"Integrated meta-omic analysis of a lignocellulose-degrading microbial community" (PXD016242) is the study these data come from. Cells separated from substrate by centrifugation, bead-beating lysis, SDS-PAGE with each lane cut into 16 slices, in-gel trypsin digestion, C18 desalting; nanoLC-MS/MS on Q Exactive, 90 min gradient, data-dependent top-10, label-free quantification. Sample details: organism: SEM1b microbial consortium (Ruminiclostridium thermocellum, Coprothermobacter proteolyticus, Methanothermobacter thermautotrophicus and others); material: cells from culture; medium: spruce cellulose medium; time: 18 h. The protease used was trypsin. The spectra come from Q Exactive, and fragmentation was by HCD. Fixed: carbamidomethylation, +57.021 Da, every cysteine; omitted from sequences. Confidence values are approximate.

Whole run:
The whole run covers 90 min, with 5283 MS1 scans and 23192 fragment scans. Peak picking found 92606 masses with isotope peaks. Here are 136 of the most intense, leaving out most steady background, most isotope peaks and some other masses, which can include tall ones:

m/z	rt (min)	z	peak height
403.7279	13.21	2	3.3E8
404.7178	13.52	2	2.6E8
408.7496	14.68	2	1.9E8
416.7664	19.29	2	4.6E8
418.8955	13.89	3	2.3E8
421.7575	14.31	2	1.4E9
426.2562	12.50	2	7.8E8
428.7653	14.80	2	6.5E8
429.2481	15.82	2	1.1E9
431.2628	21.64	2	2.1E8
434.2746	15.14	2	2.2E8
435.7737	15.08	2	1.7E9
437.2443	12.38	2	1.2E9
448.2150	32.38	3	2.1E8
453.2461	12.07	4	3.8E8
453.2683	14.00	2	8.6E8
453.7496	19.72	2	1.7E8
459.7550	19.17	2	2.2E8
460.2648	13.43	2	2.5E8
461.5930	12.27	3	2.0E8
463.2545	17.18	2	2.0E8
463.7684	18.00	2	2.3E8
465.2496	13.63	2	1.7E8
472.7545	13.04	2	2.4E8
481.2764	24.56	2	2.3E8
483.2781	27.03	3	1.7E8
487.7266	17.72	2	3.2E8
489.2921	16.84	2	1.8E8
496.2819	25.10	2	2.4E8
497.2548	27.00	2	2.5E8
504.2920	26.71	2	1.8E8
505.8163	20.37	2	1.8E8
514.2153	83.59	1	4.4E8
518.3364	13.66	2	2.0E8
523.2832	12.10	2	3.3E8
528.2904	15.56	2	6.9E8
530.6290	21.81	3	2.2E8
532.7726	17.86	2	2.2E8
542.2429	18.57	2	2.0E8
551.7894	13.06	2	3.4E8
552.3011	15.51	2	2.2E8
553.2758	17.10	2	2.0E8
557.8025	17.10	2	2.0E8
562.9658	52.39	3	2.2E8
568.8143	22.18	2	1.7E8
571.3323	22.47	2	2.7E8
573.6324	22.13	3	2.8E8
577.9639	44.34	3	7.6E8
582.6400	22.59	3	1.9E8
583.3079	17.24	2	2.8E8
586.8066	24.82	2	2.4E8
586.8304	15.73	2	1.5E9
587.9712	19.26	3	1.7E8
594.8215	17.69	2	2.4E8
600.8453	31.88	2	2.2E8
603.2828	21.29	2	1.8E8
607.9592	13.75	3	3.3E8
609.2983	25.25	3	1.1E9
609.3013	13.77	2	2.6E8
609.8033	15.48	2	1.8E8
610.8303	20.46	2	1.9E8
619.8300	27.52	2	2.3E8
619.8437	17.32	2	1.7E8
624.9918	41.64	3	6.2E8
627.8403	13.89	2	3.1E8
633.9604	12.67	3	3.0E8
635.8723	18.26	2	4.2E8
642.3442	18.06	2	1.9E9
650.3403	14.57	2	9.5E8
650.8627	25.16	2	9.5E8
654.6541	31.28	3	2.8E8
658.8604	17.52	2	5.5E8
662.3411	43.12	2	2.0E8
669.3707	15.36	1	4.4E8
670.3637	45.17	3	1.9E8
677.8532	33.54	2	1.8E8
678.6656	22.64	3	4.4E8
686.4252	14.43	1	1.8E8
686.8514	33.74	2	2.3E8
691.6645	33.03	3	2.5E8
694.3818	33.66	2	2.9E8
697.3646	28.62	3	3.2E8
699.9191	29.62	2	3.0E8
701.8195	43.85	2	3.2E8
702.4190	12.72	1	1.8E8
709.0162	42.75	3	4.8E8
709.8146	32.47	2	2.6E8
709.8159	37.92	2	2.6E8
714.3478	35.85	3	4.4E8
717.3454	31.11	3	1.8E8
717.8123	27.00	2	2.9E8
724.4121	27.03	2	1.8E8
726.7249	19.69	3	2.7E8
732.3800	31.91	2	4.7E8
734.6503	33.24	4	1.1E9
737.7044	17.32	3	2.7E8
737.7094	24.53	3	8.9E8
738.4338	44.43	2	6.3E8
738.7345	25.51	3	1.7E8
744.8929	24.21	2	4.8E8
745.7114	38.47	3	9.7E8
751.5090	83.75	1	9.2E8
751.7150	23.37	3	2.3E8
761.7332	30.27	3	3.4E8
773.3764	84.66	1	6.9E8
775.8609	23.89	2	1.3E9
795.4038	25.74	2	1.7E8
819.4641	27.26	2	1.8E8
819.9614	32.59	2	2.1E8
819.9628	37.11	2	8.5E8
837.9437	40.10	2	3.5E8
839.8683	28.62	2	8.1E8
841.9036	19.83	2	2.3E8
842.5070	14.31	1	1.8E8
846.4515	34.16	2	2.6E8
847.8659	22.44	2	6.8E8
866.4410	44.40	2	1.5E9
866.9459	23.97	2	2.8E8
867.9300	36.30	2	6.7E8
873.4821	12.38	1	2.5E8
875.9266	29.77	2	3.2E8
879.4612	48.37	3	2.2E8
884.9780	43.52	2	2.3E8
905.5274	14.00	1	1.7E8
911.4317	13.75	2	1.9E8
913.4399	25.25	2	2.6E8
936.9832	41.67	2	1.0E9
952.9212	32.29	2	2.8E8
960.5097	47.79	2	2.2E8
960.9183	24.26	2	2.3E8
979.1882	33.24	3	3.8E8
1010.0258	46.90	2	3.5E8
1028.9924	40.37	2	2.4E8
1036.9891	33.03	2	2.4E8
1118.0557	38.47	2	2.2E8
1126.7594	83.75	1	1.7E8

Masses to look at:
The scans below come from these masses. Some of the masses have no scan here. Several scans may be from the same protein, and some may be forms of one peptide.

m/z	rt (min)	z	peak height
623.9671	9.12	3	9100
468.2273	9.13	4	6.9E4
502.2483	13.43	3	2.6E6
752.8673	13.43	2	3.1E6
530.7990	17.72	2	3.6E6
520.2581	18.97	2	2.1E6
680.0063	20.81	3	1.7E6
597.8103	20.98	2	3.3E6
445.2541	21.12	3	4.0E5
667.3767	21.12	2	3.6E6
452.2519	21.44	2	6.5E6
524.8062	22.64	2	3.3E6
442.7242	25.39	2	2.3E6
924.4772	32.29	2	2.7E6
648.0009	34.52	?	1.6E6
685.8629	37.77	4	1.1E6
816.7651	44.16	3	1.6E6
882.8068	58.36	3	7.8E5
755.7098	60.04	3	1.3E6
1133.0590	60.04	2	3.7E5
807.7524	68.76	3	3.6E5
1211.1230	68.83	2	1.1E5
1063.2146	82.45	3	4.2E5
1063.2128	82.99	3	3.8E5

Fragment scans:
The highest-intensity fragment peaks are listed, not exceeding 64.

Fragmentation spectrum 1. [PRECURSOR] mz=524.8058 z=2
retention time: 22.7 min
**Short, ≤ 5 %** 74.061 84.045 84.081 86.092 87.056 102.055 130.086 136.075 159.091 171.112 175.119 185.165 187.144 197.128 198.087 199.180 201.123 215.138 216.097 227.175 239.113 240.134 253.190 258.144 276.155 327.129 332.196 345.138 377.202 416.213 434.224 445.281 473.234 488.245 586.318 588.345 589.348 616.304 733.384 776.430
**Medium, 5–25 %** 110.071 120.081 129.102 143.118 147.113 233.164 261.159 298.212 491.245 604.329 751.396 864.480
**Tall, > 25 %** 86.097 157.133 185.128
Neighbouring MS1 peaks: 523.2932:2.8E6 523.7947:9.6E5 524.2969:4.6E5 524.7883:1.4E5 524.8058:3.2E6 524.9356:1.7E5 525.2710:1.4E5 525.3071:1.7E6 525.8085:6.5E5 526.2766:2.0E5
Peptide: ALIFIGGTEK
Confidence: 0.99
Competing matches: -
Protein: Cyclic 2,3-diphosphoglycerate synthetase (cpgS, O26325, Methanothermobacter thermautotrophicus)
Labelled peaks:
74.061	imm. T
84.045	imm. E-H2O
84.081	imm. K-NH3
86.097	imm. L/I
102.055	imm. E
120.081	imm. F
129.102	y1-H2O
130.086	y1-NH3
143.118	IG-CO internal
147.113	y1
157.133	a2
171.112	IG internal
185.128	b2
198.087	GGT-H2O internal
199.180	LI-CO internal
216.097	GGT internal
227.175	LI internal
233.164	IF-CO internal
258.144	y2-H2O
261.159	IF internal
276.155	y2
298.212	b3
345.138	GGTE internal
377.202	y3
416.213	y4-H2O
434.224	y4
445.281	b4
473.234	y5-H2O
491.245	y5
586.318	y6-H2O
604.329	y6
733.384	y7-H2O
751.396	y7
864.480	y8

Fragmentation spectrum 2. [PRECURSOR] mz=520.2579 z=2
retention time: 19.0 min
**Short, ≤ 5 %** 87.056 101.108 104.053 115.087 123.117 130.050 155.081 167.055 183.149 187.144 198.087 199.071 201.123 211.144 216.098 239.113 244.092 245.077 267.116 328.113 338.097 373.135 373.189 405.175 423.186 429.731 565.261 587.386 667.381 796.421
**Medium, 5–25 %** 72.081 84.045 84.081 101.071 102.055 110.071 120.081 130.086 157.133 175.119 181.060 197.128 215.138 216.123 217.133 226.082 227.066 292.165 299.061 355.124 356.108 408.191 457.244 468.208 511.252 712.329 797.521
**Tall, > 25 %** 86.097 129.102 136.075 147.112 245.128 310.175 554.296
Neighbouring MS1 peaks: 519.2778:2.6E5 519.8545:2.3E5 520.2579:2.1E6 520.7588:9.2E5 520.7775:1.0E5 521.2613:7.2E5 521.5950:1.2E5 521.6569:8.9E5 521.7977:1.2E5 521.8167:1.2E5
Peptide: QDEIPFYK
Confidence: 0.99
Competing matches: -
Protein: NADH dehydrogenase (Quinone) (Cthe_0429, A3DCI8, Acetivibrio thermocellus)
Labelled peaks:
84.045	imm. E-H2O
84.081	imm. K-NH3
86.097	imm. L/I
101.071	a1
101.108	imm. K
102.055	imm. E
120.081	imm. F
129.102	y1-H2O
130.086	y1-NH3
136.075	imm. Y
147.112	y1
183.149	IP-CO internal
211.144	IP internal
216.098	a2
217.133	PF-CO internal
226.082	b2-H2O
227.066	b2-NH3
244.092	b2
245.077	DE internal
245.128	PF internal
292.165	y2-H2O
310.175	y2
355.124	b3-H2O
356.108	b3-NH3
373.135	b3
408.191	PFY internal
457.244	y3
468.208	b4-H2O
511.252	precursor-H2O++
554.296	y4
565.261	b5-H2O
667.381	y5
712.329	b6-H2O
796.421	y6

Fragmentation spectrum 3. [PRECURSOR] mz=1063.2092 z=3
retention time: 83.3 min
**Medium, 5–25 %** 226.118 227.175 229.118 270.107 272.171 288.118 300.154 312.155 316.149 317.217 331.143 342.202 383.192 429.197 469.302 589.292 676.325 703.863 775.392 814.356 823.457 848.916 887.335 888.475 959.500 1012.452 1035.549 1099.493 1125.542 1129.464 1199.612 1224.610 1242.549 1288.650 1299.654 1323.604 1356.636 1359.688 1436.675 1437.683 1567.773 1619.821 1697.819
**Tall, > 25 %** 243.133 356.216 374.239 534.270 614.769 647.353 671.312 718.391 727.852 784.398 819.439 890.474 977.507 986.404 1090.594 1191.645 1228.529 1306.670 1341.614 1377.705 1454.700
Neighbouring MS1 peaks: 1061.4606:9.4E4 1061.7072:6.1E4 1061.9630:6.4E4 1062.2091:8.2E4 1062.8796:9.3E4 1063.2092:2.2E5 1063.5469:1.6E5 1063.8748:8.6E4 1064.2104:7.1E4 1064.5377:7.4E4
Peptide: IVEGN[Deamidated]GQDGDIELLLELADTISATALCGLGK selected as M+1
Confidence: 0.85
Competing matches: -
Protein: NADH dehydrogenase (Quinone) (Cthe_0429, A3DCI8, Acetivibrio thermocellus)
Labelled peaks:
227.175	LL internal
229.118	VE internal
243.133	IE internal
270.107	ADT-H2O internal
288.118	ADT internal
300.154	LAD internal
317.217	y3
331.143	LCG internal
342.202	b3
356.216	IEL internal
374.239	y4
429.197	ELAD internal
469.302	IELL internal
534.270	y5
647.353	y6
718.391	y7
814.356	b8
819.439	y8
890.474	y9
959.500	y10-H2O
977.507	y10
986.404	b10
1090.594	y11
1099.493	b11
1191.645	y12
1228.529	b12
1288.650	y13-H2O
1306.670	y13
1323.604	b13-H2O
1341.614	b13
1359.688	y14-H2O
1377.705	y14
1437.683	b14-NH3
1454.700	b14
1567.773	b15
1619.821	y16

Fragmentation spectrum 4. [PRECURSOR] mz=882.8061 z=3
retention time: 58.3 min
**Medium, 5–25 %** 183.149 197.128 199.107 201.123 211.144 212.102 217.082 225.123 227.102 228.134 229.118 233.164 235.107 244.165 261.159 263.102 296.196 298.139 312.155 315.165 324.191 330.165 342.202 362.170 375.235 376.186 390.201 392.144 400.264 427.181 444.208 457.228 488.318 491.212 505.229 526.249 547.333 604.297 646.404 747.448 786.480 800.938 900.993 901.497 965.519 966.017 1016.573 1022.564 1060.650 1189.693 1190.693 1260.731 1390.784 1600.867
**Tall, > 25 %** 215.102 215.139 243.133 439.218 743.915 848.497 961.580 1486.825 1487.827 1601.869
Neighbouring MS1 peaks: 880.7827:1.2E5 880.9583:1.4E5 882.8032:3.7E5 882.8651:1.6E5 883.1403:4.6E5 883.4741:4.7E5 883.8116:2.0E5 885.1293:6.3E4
Peptide: EIVDFIESINPEAEVITTVFRPK
Confidence: 0.99
Competing matches: -
Protein: Cyclic 2,3-diphosphoglycerate synthetase (cpgS, O26325, Methanothermobacter thermautotrophicus)
Labelled peaks:
199.107	PE-CO internal
201.123	SI internal
212.102	NP internal
215.102	VD internal
215.139	a2
217.082	ES internal
225.123	b2-H2O
227.102	PE internal
228.134	IN internal
229.118	EV internal
233.164	FI-CO internal
235.107	DF-CO internal
243.133	b2
244.165	y2
261.159	FI internal
263.102	DF internal
298.139	PEA internal
312.155	IES-H2O internal
315.165	SIN internal
324.191	b3-H2O
330.165	IES internal
342.202	b3
362.170	VDF internal
376.186	DFI internal
390.201	FIE internal
400.264	y3
427.181	PEAE internal
439.218	b4-H2O
444.208	ESIN internal
457.228	b4
505.229	DFIE internal
526.249	PEAEV internal
547.333	y4
604.297	b5
646.404	y5
743.915	y13++
747.448	y6
800.938	y14++
848.497	y7
900.993	y16++
901.497	y16++ 13C
961.580	y8
965.519	y17++
966.017	y17++ 13C
1060.650	y9
1189.693	y10
1190.693	y10 13C
1260.731	y11
1486.825	y13
1487.827	y13 13C
1600.867	y14
1601.869	y14 13C

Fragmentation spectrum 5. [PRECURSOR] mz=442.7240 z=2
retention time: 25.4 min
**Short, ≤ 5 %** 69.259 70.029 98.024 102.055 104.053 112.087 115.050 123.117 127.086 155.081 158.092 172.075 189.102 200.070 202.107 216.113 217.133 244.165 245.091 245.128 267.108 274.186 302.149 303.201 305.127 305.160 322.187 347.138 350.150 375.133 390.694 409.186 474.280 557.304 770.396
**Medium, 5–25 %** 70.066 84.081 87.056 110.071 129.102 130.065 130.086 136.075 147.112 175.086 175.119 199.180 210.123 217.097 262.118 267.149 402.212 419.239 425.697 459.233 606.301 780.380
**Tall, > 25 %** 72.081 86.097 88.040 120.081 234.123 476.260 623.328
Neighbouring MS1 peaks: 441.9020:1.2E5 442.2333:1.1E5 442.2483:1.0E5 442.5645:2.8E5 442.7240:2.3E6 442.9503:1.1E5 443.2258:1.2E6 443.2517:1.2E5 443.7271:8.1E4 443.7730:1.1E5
Peptide: NFFGPFR
Confidence: 0.99
Competing matches: -
Protein: Cyclic 2,3-diphosphoglycerate synthetase (cpgS, O26325, Methanothermobacter thermautotrophicus)
Labelled peaks:
70.066	imm. P
87.056	a1
112.087	imm. R-NH3
120.081	imm. F
127.086	GP-CO internal
155.081	GP internal
158.092	y1-NH3
175.119	y1
217.133	PF-CO internal
234.123	a2
245.091	b2-NH3
245.128	PF internal
262.118	b2
302.149	FGP internal
305.160	y2-NH3
322.187	y2
402.212	y3-NH3
409.186	b3
419.239	y3
459.233	y4-NH3
476.260	y4
606.301	y5-NH3
623.328	y5
770.396	y6

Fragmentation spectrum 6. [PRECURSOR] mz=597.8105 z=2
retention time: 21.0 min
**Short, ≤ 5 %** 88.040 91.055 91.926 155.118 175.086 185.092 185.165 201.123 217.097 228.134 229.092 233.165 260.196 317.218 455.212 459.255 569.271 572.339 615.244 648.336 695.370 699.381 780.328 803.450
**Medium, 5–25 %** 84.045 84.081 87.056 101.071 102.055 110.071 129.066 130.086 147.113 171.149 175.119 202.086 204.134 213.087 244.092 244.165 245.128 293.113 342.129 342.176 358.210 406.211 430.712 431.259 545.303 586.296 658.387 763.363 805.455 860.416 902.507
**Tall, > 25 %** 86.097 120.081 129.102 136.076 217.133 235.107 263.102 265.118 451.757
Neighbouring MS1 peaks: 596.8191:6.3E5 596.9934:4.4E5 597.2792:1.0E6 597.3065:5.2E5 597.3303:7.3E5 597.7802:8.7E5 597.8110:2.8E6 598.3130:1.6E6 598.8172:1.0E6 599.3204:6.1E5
Peptide: YEPFINNLGK
Confidence: 0.99
Competing matches: -
Protein: AMP-dependent synthetase and ligase (Cthe_0133, A3DBP5, Acetivibrio thermocellus)
Labelled peaks:
84.045	imm. E-H2O
84.081	imm. K-NH3
86.097	imm. L/I
87.056	imm. N
102.055	imm. E
120.081	imm. F
129.102	y1-H2O
130.086	y1-NH3
136.076	imm. Y
147.113	y1
204.134	y2
217.133	PF-CO internal
228.134	IN internal
229.092	NN internal
245.128	PF internal
265.118	a2
293.113	b2
317.218	y3
342.176	INN internal
358.210	PFI internal
431.259	y4
451.757	y8++
545.303	y5
586.296	PFINN internal
658.387	y6
699.381	PFINNL internal
805.455	y7
902.507	y8

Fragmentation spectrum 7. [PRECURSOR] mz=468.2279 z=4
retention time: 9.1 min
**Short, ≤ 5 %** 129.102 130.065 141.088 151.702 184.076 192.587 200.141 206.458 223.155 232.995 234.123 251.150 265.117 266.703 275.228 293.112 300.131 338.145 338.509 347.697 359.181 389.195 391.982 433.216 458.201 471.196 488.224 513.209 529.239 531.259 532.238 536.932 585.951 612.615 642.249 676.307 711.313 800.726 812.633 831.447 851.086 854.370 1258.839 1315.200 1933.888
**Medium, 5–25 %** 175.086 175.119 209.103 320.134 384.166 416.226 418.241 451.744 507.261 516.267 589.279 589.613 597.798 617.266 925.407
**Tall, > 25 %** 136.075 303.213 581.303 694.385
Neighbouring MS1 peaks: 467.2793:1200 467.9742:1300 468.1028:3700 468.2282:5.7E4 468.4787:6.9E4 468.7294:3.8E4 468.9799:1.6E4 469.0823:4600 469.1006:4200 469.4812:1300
Peptide: NFREEYEAHIYDKR
Confidence: 0.99
Competing matches: -
Protein: NADH dehydrogenase (Quinone) (Cthe_0429, A3DCI8, Acetivibrio thermocellus)
Labelled peaks:
136.075	imm. Y
175.119	y1
209.103	AH internal
223.155	HI-CO internal
234.123	a2
251.150	HI internal
265.117	EY-CO internal
293.112	EY internal
303.213	y2
320.134	EAH-H2O internal
338.145	EAH internal
347.697	y5++
416.226	y6++
418.241	y3
433.216	FRE internal
451.744	y7++
507.261	y8-H2O++
516.267	y8++
529.239	HIYD internal
536.932	y12+++
581.303	y4
585.951	y13+++
589.279	y9-NH3++
597.798	y9++
676.307	b5
694.385	y5
831.447	y6

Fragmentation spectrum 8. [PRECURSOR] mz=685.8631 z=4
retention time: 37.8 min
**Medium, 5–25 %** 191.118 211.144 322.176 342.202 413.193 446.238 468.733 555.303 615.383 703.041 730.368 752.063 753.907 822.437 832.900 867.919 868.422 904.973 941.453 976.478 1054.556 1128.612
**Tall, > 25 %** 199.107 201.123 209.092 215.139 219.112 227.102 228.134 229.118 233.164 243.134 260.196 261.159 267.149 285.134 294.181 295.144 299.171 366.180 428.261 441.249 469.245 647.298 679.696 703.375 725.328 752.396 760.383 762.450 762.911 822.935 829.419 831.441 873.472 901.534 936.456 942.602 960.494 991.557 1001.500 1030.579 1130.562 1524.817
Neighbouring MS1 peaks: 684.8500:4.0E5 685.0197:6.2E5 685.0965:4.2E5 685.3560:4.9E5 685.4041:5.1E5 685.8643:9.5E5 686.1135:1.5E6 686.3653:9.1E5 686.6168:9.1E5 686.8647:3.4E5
Peptide: EPLFFAVQFHPEVAHTQFGNALLK
Confidence: 0.90
Competing matches: -
Protein: GMP synthase [glutamine-hydrolyzing] (guaA, B5Y6U1, Coprothermobacter proteolyticus)
Labelled peaks:
199.107	a2
209.092	b2-H2O
227.102	b2
260.196	y2
299.171	AVQ internal
322.176	b3-H2O
366.180	FFA internal
413.193	QFH internal
446.238	FAVQ internal
469.245	b4-H2O
615.383	y6
703.041	y19+++
703.375	y19+++ 13C
752.063	y20+++
752.396	y20+++ 13C
753.907	y14-H2O++
762.450	y7
762.911	y14++
822.437	y15-H2O++
822.935	y15-NH3++
831.441	y15++
904.973	y16++
960.494	y17-NH3++
991.557	y9
1128.612	y10
1524.817	y14

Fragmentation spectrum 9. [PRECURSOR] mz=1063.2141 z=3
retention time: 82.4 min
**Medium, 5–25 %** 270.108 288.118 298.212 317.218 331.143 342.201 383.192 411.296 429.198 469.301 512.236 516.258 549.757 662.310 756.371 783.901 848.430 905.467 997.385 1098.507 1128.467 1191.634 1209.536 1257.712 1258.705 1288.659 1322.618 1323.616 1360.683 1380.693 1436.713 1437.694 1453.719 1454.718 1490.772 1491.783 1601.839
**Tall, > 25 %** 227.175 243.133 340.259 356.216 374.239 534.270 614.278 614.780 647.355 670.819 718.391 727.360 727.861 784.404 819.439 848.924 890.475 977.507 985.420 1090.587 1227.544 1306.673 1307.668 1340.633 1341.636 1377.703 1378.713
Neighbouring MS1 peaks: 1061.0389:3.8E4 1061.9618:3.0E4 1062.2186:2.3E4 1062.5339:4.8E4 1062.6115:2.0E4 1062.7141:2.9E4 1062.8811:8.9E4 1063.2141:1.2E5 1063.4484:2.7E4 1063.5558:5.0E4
Peptide: IVEGNGQDGDIELLLELADTISATALCGLGK selected as M+2
Confidence: 0.98
Competing matches: -
Protein: NADH dehydrogenase (Quinone) (Cthe_0429, A3DCI8, Acetivibrio thermocellus)
Labelled peaks:
227.175	LL internal
243.133	IE internal
270.108	ADT-H2O internal
288.118	ADT internal
317.218	y3
331.143	LCG internal
340.259	LLL internal
342.201	b3
356.216	IEL internal
374.239	y4
429.198	ELAD internal
469.301	IELL internal
534.270	y5
647.355	y6
718.391	y7
819.439	y8
890.475	y9
977.507	y10
985.420	b10
1090.587	y11
1098.507	b11
1191.634	y12
1209.536	b12-H2O
1227.544	b12
1288.659	y13-H2O
1306.673	y13
1307.668	y13 13C
1322.618	b13-H2O
1323.616	b13-NH3
1340.633	b13
1341.636	b13 13C
1360.683	y14-NH3
1377.703	y14
1378.713	y14 13C
1453.719	b14
1454.718	b14 13C
1490.772	y15
1491.783	y15 13C

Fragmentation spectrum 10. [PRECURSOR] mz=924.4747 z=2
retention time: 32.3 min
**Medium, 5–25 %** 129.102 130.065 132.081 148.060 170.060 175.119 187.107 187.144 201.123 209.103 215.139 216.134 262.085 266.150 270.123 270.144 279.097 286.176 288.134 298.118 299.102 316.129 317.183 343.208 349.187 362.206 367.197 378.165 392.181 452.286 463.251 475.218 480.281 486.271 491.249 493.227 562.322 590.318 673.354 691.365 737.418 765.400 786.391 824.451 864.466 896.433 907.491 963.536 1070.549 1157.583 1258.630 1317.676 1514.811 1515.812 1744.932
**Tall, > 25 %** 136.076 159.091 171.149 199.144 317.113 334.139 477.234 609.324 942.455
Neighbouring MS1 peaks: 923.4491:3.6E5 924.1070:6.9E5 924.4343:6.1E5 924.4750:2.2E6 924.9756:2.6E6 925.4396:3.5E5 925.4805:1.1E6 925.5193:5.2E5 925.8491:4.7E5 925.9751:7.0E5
Peptide: VVYDITSKPPGTIE[Methyl]WE
Confidence: 0.80
Competing matches: -
Protein: GMP synthase [glutamine-hydrolyzing] (guaA, B5Y6U1, Coprothermobacter proteolyticus), if the peptide is right
Labelled peaks:
136.076	imm. Y
148.060	y1
159.091	imm. W
171.149	a2
187.144	IT-CO internal
199.144	b2
215.139	IT internal
216.134	SK internal
279.097	YD internal
316.129	y2-H2O
317.183	TSK internal
334.139	y2
362.206	b3
378.165	VYD internal
392.181	YDI internal
477.234	b4
491.249	VYDI internal
493.227	YDIT internal
562.322	a5
590.318	b5
609.324	PPGTIE[Methyl] internal
673.354	b6-H2O
691.365	b6
942.455	y8
1070.549	y9
1157.583	y10
1258.630	y11
1514.811	b14
1515.812	b14 13C

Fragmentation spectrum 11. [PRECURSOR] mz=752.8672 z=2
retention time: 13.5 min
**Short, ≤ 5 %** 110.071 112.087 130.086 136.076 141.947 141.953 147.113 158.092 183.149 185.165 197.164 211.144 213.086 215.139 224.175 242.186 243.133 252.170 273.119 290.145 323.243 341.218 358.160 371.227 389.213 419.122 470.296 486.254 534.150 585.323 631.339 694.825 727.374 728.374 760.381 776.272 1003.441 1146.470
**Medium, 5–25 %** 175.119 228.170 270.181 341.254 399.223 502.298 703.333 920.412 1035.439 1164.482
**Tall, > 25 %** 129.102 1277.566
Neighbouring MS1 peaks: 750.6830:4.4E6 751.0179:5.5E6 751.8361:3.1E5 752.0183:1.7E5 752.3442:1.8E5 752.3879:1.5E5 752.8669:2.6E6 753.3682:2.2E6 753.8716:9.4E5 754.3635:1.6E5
Peptide: VKLEDCEEIVDR
Confidence: 0.99
Competing matches: -
Protein: NADH dehydrogenase (Quinone) (Cthe_0429, A3DCI8, Acetivibrio thermocellus)
Labelled peaks:
112.087	imm. R-NH3
158.092	y1-NH3
175.119	y1
211.144	b2-NH3
215.139	LE-CO internal
228.170	b2
242.186	KL internal
243.133	LE internal
273.119	y2-NH3
290.145	y2
323.243	b3-H2O
341.254	b3
358.160	LED internal
371.227	KLE internal
389.213	y3
419.122	CEE internal
470.296	b4
486.254	KLED internal
502.298	y4
534.150	EDCE internal
585.323	b5
631.339	y5
694.825	y11-NH3++
703.333	y11++
760.381	y6
920.412	y7
1003.441	b8
1035.439	y8
1146.470	y9-H2O
1164.482	y9
1277.566	y10

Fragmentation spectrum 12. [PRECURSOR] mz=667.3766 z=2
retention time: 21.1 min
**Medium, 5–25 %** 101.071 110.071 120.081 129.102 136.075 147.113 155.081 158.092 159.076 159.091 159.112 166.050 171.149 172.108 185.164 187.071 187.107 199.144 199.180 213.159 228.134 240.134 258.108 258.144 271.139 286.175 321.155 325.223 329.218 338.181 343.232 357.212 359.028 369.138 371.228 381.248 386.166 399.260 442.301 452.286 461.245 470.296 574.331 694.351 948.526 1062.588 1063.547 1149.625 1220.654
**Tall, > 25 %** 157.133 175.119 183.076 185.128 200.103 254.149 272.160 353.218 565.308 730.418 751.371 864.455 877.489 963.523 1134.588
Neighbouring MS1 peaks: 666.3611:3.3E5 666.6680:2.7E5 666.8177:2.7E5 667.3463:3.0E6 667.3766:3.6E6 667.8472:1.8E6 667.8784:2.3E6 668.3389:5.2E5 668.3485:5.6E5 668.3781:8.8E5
Peptide: IASVVLGEGAVYR
Confidence: 0.99
Competing matches: -
Protein: Cyclic 2,3-diphosphoglycerate synthetase (cpgS, O26325, Methanothermobacter thermautotrophicus)
Labelled peaks:
136.075	imm. Y
157.133	a2
158.092	y1-NH3
159.076	AS internal
159.112	SV-CO internal
171.149	VV-CO internal
175.119	y1
185.128	b2
185.164	VL-CO internal
187.071	GE internal
187.107	SV internal
199.144	VV internal
213.159	VL internal
228.134	GAV internal
240.134	ASV-H2O internal
254.149	b3-H2O
258.108	EGA internal
258.144	ASV internal
272.160	b3
286.175	SVV internal
321.155	y2-NH3
338.181	y2
343.232	a4
353.218	b4-H2O
357.212	ASVV internal
371.228	b4
399.260	SVVL internal
442.301	a5
452.286	b5-H2O
470.296	b5
565.308	y5
694.351	y6
751.371	y7
864.455	y8
963.523	y9
1062.588	y10
1149.625	y11
1220.654	y12
Probable co-eluting peptide: AQADAFGVLNATR, charge 2, m/z 667.35; its peaks: b2 200.103, b3 271.139, b4 386.166, y4 461.245, y5 574.331, y7 730.418, y8 877.489, y9 948.526, y10 1063.547, y11 1134.588

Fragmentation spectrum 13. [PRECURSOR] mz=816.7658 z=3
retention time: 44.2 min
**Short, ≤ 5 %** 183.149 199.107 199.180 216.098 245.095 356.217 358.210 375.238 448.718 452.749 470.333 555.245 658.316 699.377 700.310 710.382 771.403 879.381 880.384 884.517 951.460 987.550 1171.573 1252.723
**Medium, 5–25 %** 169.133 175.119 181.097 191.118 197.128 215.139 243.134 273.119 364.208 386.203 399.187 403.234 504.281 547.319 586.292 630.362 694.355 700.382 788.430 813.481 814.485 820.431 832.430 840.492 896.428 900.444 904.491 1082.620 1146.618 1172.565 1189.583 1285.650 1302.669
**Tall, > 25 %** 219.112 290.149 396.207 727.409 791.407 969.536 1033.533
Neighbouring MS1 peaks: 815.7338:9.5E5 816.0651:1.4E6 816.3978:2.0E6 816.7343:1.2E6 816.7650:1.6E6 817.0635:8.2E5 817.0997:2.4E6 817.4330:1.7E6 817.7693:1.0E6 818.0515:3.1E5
Peptide: AFALTGNIENTGLIEIPM[Oxidation]GTTLR
Confidence: 0.99
Competing matches: -
Protein: NADH dehydrogenase (Quinone) (Cthe_0429, A3DCI8, Acetivibrio thermocellus)
Labelled peaks:
175.119	y1
191.118	a2
197.128	LT-H2O internal
215.139	LT internal
216.098	NT internal
219.112	b2
243.134	IE internal
245.095	PM[Oxidation] internal
273.119	TGN internal
290.149	b3
356.217	LIE internal
364.208	y7-CH4SO++
375.238	a4
386.203	LTGN internal
396.207	y7++
403.234	b4
452.749	y8++
504.281	b5
547.319	y5
658.316	b7-NH3
694.355	y6
700.382	y13-H2O++
727.409	y7-CH4SO
771.403	b8-NH3
788.430	b8
791.407	y7
840.492	y8-CH4SO
900.444	b9-NH3
904.491	y8
969.536	y9-CH4SO
1033.533	y9
1082.620	y10-CH4SO
1146.618	y10
1171.573	b12-H2O
1172.565	b12-NH3
1189.583	b12
1252.723	y12-CH4SO
1285.650	b13-NH3
1302.669	b13

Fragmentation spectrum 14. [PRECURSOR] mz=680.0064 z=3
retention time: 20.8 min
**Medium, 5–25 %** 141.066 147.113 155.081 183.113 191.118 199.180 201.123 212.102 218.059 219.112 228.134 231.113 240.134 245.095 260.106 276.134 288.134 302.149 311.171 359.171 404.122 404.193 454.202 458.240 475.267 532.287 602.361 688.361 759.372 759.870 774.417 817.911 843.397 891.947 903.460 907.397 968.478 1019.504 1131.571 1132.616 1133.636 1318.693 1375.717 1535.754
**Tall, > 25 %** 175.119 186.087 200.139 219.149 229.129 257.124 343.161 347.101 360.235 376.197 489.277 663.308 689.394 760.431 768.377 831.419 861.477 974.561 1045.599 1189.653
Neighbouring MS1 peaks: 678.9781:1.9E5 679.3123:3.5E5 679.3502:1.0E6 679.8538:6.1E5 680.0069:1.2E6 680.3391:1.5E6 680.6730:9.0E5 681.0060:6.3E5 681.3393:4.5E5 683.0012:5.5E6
Peptide: GAGAFVCGEGSALTASIEGKR
Confidence: 0.99
Competing matches: -
Protein: NADH dehydrogenase (Quinone) (Cthe_0429, A3DCI8, Acetivibrio thermocellus)
Labelled peaks:
175.119	y1
183.113	SI-H2O internal
186.087	b3
191.118	AF-CO internal
201.123	SI internal
218.059	CG internal
219.112	AF internal
229.129	a4
257.124	b4
260.106	VC internal
276.134	GAF internal
347.101	CGE internal
360.235	y3
376.197	a5
404.122	CGEG internal
404.193	b5
489.277	y4
602.361	y5
688.361	y14++
689.394	y6
759.372	y15-H2O++
759.870	y15-NH3++
760.431	y7
768.377	y15++
817.911	y16++
861.477	y8
974.561	y9
1019.504	precursor++
1045.599	y10
1189.653	y12
1318.693	y13
1375.717	y14
1535.754	y15

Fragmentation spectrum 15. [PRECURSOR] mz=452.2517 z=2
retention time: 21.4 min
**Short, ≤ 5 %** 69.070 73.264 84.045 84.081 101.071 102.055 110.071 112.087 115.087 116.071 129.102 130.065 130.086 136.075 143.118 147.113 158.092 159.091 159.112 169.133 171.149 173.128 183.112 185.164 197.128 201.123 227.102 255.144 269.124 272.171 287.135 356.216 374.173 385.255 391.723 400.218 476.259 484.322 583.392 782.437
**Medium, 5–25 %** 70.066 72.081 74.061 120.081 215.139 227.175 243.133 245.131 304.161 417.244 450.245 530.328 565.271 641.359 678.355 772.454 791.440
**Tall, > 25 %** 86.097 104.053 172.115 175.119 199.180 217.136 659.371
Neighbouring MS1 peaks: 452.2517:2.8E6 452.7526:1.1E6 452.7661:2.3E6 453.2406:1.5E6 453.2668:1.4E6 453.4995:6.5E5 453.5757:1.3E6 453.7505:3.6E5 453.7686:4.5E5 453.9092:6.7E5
Peptide: MLEILER
Confidence: 0.99
Competing matches: -
Protein: NADH dehydrogenase (Quinone) (Cthe_0429, A3DCI8, Acetivibrio thermocellus)
Labelled peaks:
84.045	imm. E-H2O
86.097	imm. L/I
102.055	imm. E
104.053	imm. M
112.087	imm. R-NH3
158.092	y1-NH3
175.119	y1
199.180	IL-CO internal
215.139	LE-CO internal
217.136	a2
227.175	IL internal
243.133	LE internal
245.131	b2
287.135	y2-NH3
304.161	y2
356.216	LEI internal
374.173	b3
400.218	y3-NH3
417.244	y3
530.328	y4
641.359	y5-H2O
659.371	y5
772.454	y6

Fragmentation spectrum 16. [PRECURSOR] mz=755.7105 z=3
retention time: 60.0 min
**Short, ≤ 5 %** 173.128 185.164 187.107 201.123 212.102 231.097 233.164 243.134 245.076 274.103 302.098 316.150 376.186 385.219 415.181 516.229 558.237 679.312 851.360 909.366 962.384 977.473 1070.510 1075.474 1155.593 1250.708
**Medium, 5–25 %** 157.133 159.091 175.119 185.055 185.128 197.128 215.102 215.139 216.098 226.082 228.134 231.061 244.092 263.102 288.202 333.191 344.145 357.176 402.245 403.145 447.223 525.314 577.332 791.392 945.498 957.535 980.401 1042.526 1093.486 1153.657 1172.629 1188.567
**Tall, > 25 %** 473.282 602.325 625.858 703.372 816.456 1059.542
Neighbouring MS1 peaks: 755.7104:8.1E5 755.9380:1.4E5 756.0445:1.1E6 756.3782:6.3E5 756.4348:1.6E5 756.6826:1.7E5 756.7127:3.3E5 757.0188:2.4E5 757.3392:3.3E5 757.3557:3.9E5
Peptide: ALFDMTGDEIINEITEANLR
Confidence: 0.99
Competing matches: -
Protein: NADH dehydrogenase (Quinone) (Cthe_0429, A3DCI8, Acetivibrio thermocellus)
Labelled peaks:
157.133	a2
175.119	y1
185.128	b2
197.128	IT-H2O internal
215.139	IT internal
216.098	NE-CO internal
226.082	NE-H2O internal
228.134	IN internal
231.097	TE internal
243.134	EI internal
244.092	NE internal
245.076	DE internal
263.102	FD internal
274.103	TGD internal
288.202	y2
302.098	GDE internal
357.176	INE internal
376.186	LFD internal
385.219	y3-NH3
402.245	y3
403.145	TGDE internal
415.181	GDEI internal
447.223	b4
473.282	y4
602.325	y5
679.312	b6
703.372	y6
816.456	y7
851.360	b8
945.498	y8
962.384	b9-H2O
980.401	b9
1059.542	y9
1075.474	b10-H2O
1093.486	b10
1155.593	y10-NH3
1172.629	y10
1188.567	b11-H2O

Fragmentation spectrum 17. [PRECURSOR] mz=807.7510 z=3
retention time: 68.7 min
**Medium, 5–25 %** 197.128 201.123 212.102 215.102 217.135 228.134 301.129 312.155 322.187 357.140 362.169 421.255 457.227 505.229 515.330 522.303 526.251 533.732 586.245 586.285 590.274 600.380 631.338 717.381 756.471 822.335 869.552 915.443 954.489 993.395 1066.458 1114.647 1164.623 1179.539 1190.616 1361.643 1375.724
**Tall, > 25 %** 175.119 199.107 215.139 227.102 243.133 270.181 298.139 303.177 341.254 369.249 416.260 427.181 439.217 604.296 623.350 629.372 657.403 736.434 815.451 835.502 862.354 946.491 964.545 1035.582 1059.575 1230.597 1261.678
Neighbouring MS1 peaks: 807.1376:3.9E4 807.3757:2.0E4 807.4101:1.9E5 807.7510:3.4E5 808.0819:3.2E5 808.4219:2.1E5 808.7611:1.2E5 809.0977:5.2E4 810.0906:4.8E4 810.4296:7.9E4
Against scan 4, the neutral mass is about 225.17 Da lighter. Shared peaks include that scan's b2, b4 and b5. Shifted by that mass, divided by the ion's charge: scan 4's y9 to 835.502 (y7 here), y10 to 964.545 (y8 here), y11 to 1035.582 (y9 here), y13 to 1261.678 (y11 here), y13++ to 631.338 (y11++ here).
Peptide: EIVDFIESINPEAEVITTVFR
Confidence: 0.99
Competing matches: -
Protein: Cyclic 2,3-diphosphoglycerate synthetase (cpgS, O26325, Methanothermobacter thermautotrophicus)
Labelled peaks:
175.119	y1
199.107	PE-CO internal
201.123	SI internal
212.102	NP internal
215.102	VD internal
215.139	a2
227.102	PE internal
228.134	IN internal
243.133	b2
298.139	PEA internal
303.177	y5-H2O++
322.187	y2
362.169	VDF internal
421.255	y3
427.181	PEAE internal
439.217	b4-H2O
457.227	b4
505.229	DFIE internal
522.303	y4
526.251	PEAEV internal
586.285	b5-H2O
604.296	b5
623.350	y5
631.338	y11++
717.381	b6
736.434	y6
835.502	y7
915.443	b8-H2O
964.545	y8
1035.582	y9
1164.623	y10
1261.678	y11
1375.724	y12

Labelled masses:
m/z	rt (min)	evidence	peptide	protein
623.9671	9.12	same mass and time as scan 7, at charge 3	NFREEYEAHIYDKR	NADH dehydrogenase (Quinone) (A3DCI8)
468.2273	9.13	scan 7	NFREEYEAHIYDKR	NADH dehydrogenase (Quinone) (A3DCI8)
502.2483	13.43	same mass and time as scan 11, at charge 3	VKLEDCEEIVDR	NADH dehydrogenase (Quinone) (A3DCI8)
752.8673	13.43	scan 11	VKLEDCEEIVDR	NADH dehydrogenase (Quinone) (A3DCI8)
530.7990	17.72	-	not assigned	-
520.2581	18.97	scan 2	QDEIPFYK	NADH dehydrogenase (Quinone) (A3DCI8)
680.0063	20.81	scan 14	GAGAFVCGEGSALTASIEGKR	NADH dehydrogenase (Quinone) (A3DCI8)
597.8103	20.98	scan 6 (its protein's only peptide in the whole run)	YEPFINNLGK	AMP-dependent synthetase and ligase (A3DBP5) (rests on one peptide)
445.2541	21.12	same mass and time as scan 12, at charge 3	IASVVLGEGAVYR	cpgS
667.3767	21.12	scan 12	IASVVLGEGAVYR	cpgS
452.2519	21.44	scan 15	MLEILER	NADH dehydrogenase (Quinone) (A3DCI8)
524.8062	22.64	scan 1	ALIFIGGTEK	cpgS
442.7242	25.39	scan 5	NFFGPFR	cpgS
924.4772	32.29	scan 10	VVYDITSKPPGTIE[Methyl]WE (uncertain)	guaA, if the peptide is right
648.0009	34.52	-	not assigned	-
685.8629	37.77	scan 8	EPLFFAVQFHPEVAHTQFGNALLK	guaA
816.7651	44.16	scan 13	AFALTGNIENTGLIEIPM[Oxidation]GTTLR	NADH dehydrogenase (Quinone) (A3DCI8)
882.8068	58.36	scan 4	EIVDFIESINPEAEVITTVFRPK	cpgS
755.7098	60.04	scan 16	ALFDMTGDEIINEITEANLR	NADH dehydrogenase (Quinone) (A3DCI8)
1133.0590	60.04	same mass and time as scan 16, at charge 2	ALFDMTGDEIINEITEANLR	NADH dehydrogenase (Quinone) (A3DCI8)
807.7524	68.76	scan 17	EIVDFIESINPEAEVITTVFR	cpgS
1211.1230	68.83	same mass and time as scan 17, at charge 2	EIVDFIESINPEAEVITTVFR	cpgS
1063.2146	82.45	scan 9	IVEGNGQDGDIELLLELADTISATALCGLGK selected as M+2	NADH dehydrogenase (Quinone) (A3DCI8)
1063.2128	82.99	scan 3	IVEGN[Deamidated]GQDGDIELLLELADTISATALCGLGK selected as M+1	NADH dehydrogenase (Quinone) (A3DCI8)

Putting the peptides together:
- Scans 1, 4, 5, 12 and 17: 5 peptides of Cyclic 2,3-diphosphoglycerate synthetase (cpgS, O26325, Methanothermobacter thermautotrophicus). These scans cover residues 39-48, 108-120, 288-294 and 318-340 of its 464 residues.
- Scans 2, 3, 7, 9, 11, 13, 14, 15 and 16: 8 peptides of NADH dehydrogenase (Quinone) (Cthe_0429, A3DCI8, Acetivibrio thermocellus). These scans cover residues 99-110, 133-140, 173-192, 305-325, 380-402, 495-532 and 544-557 of its 624 residues.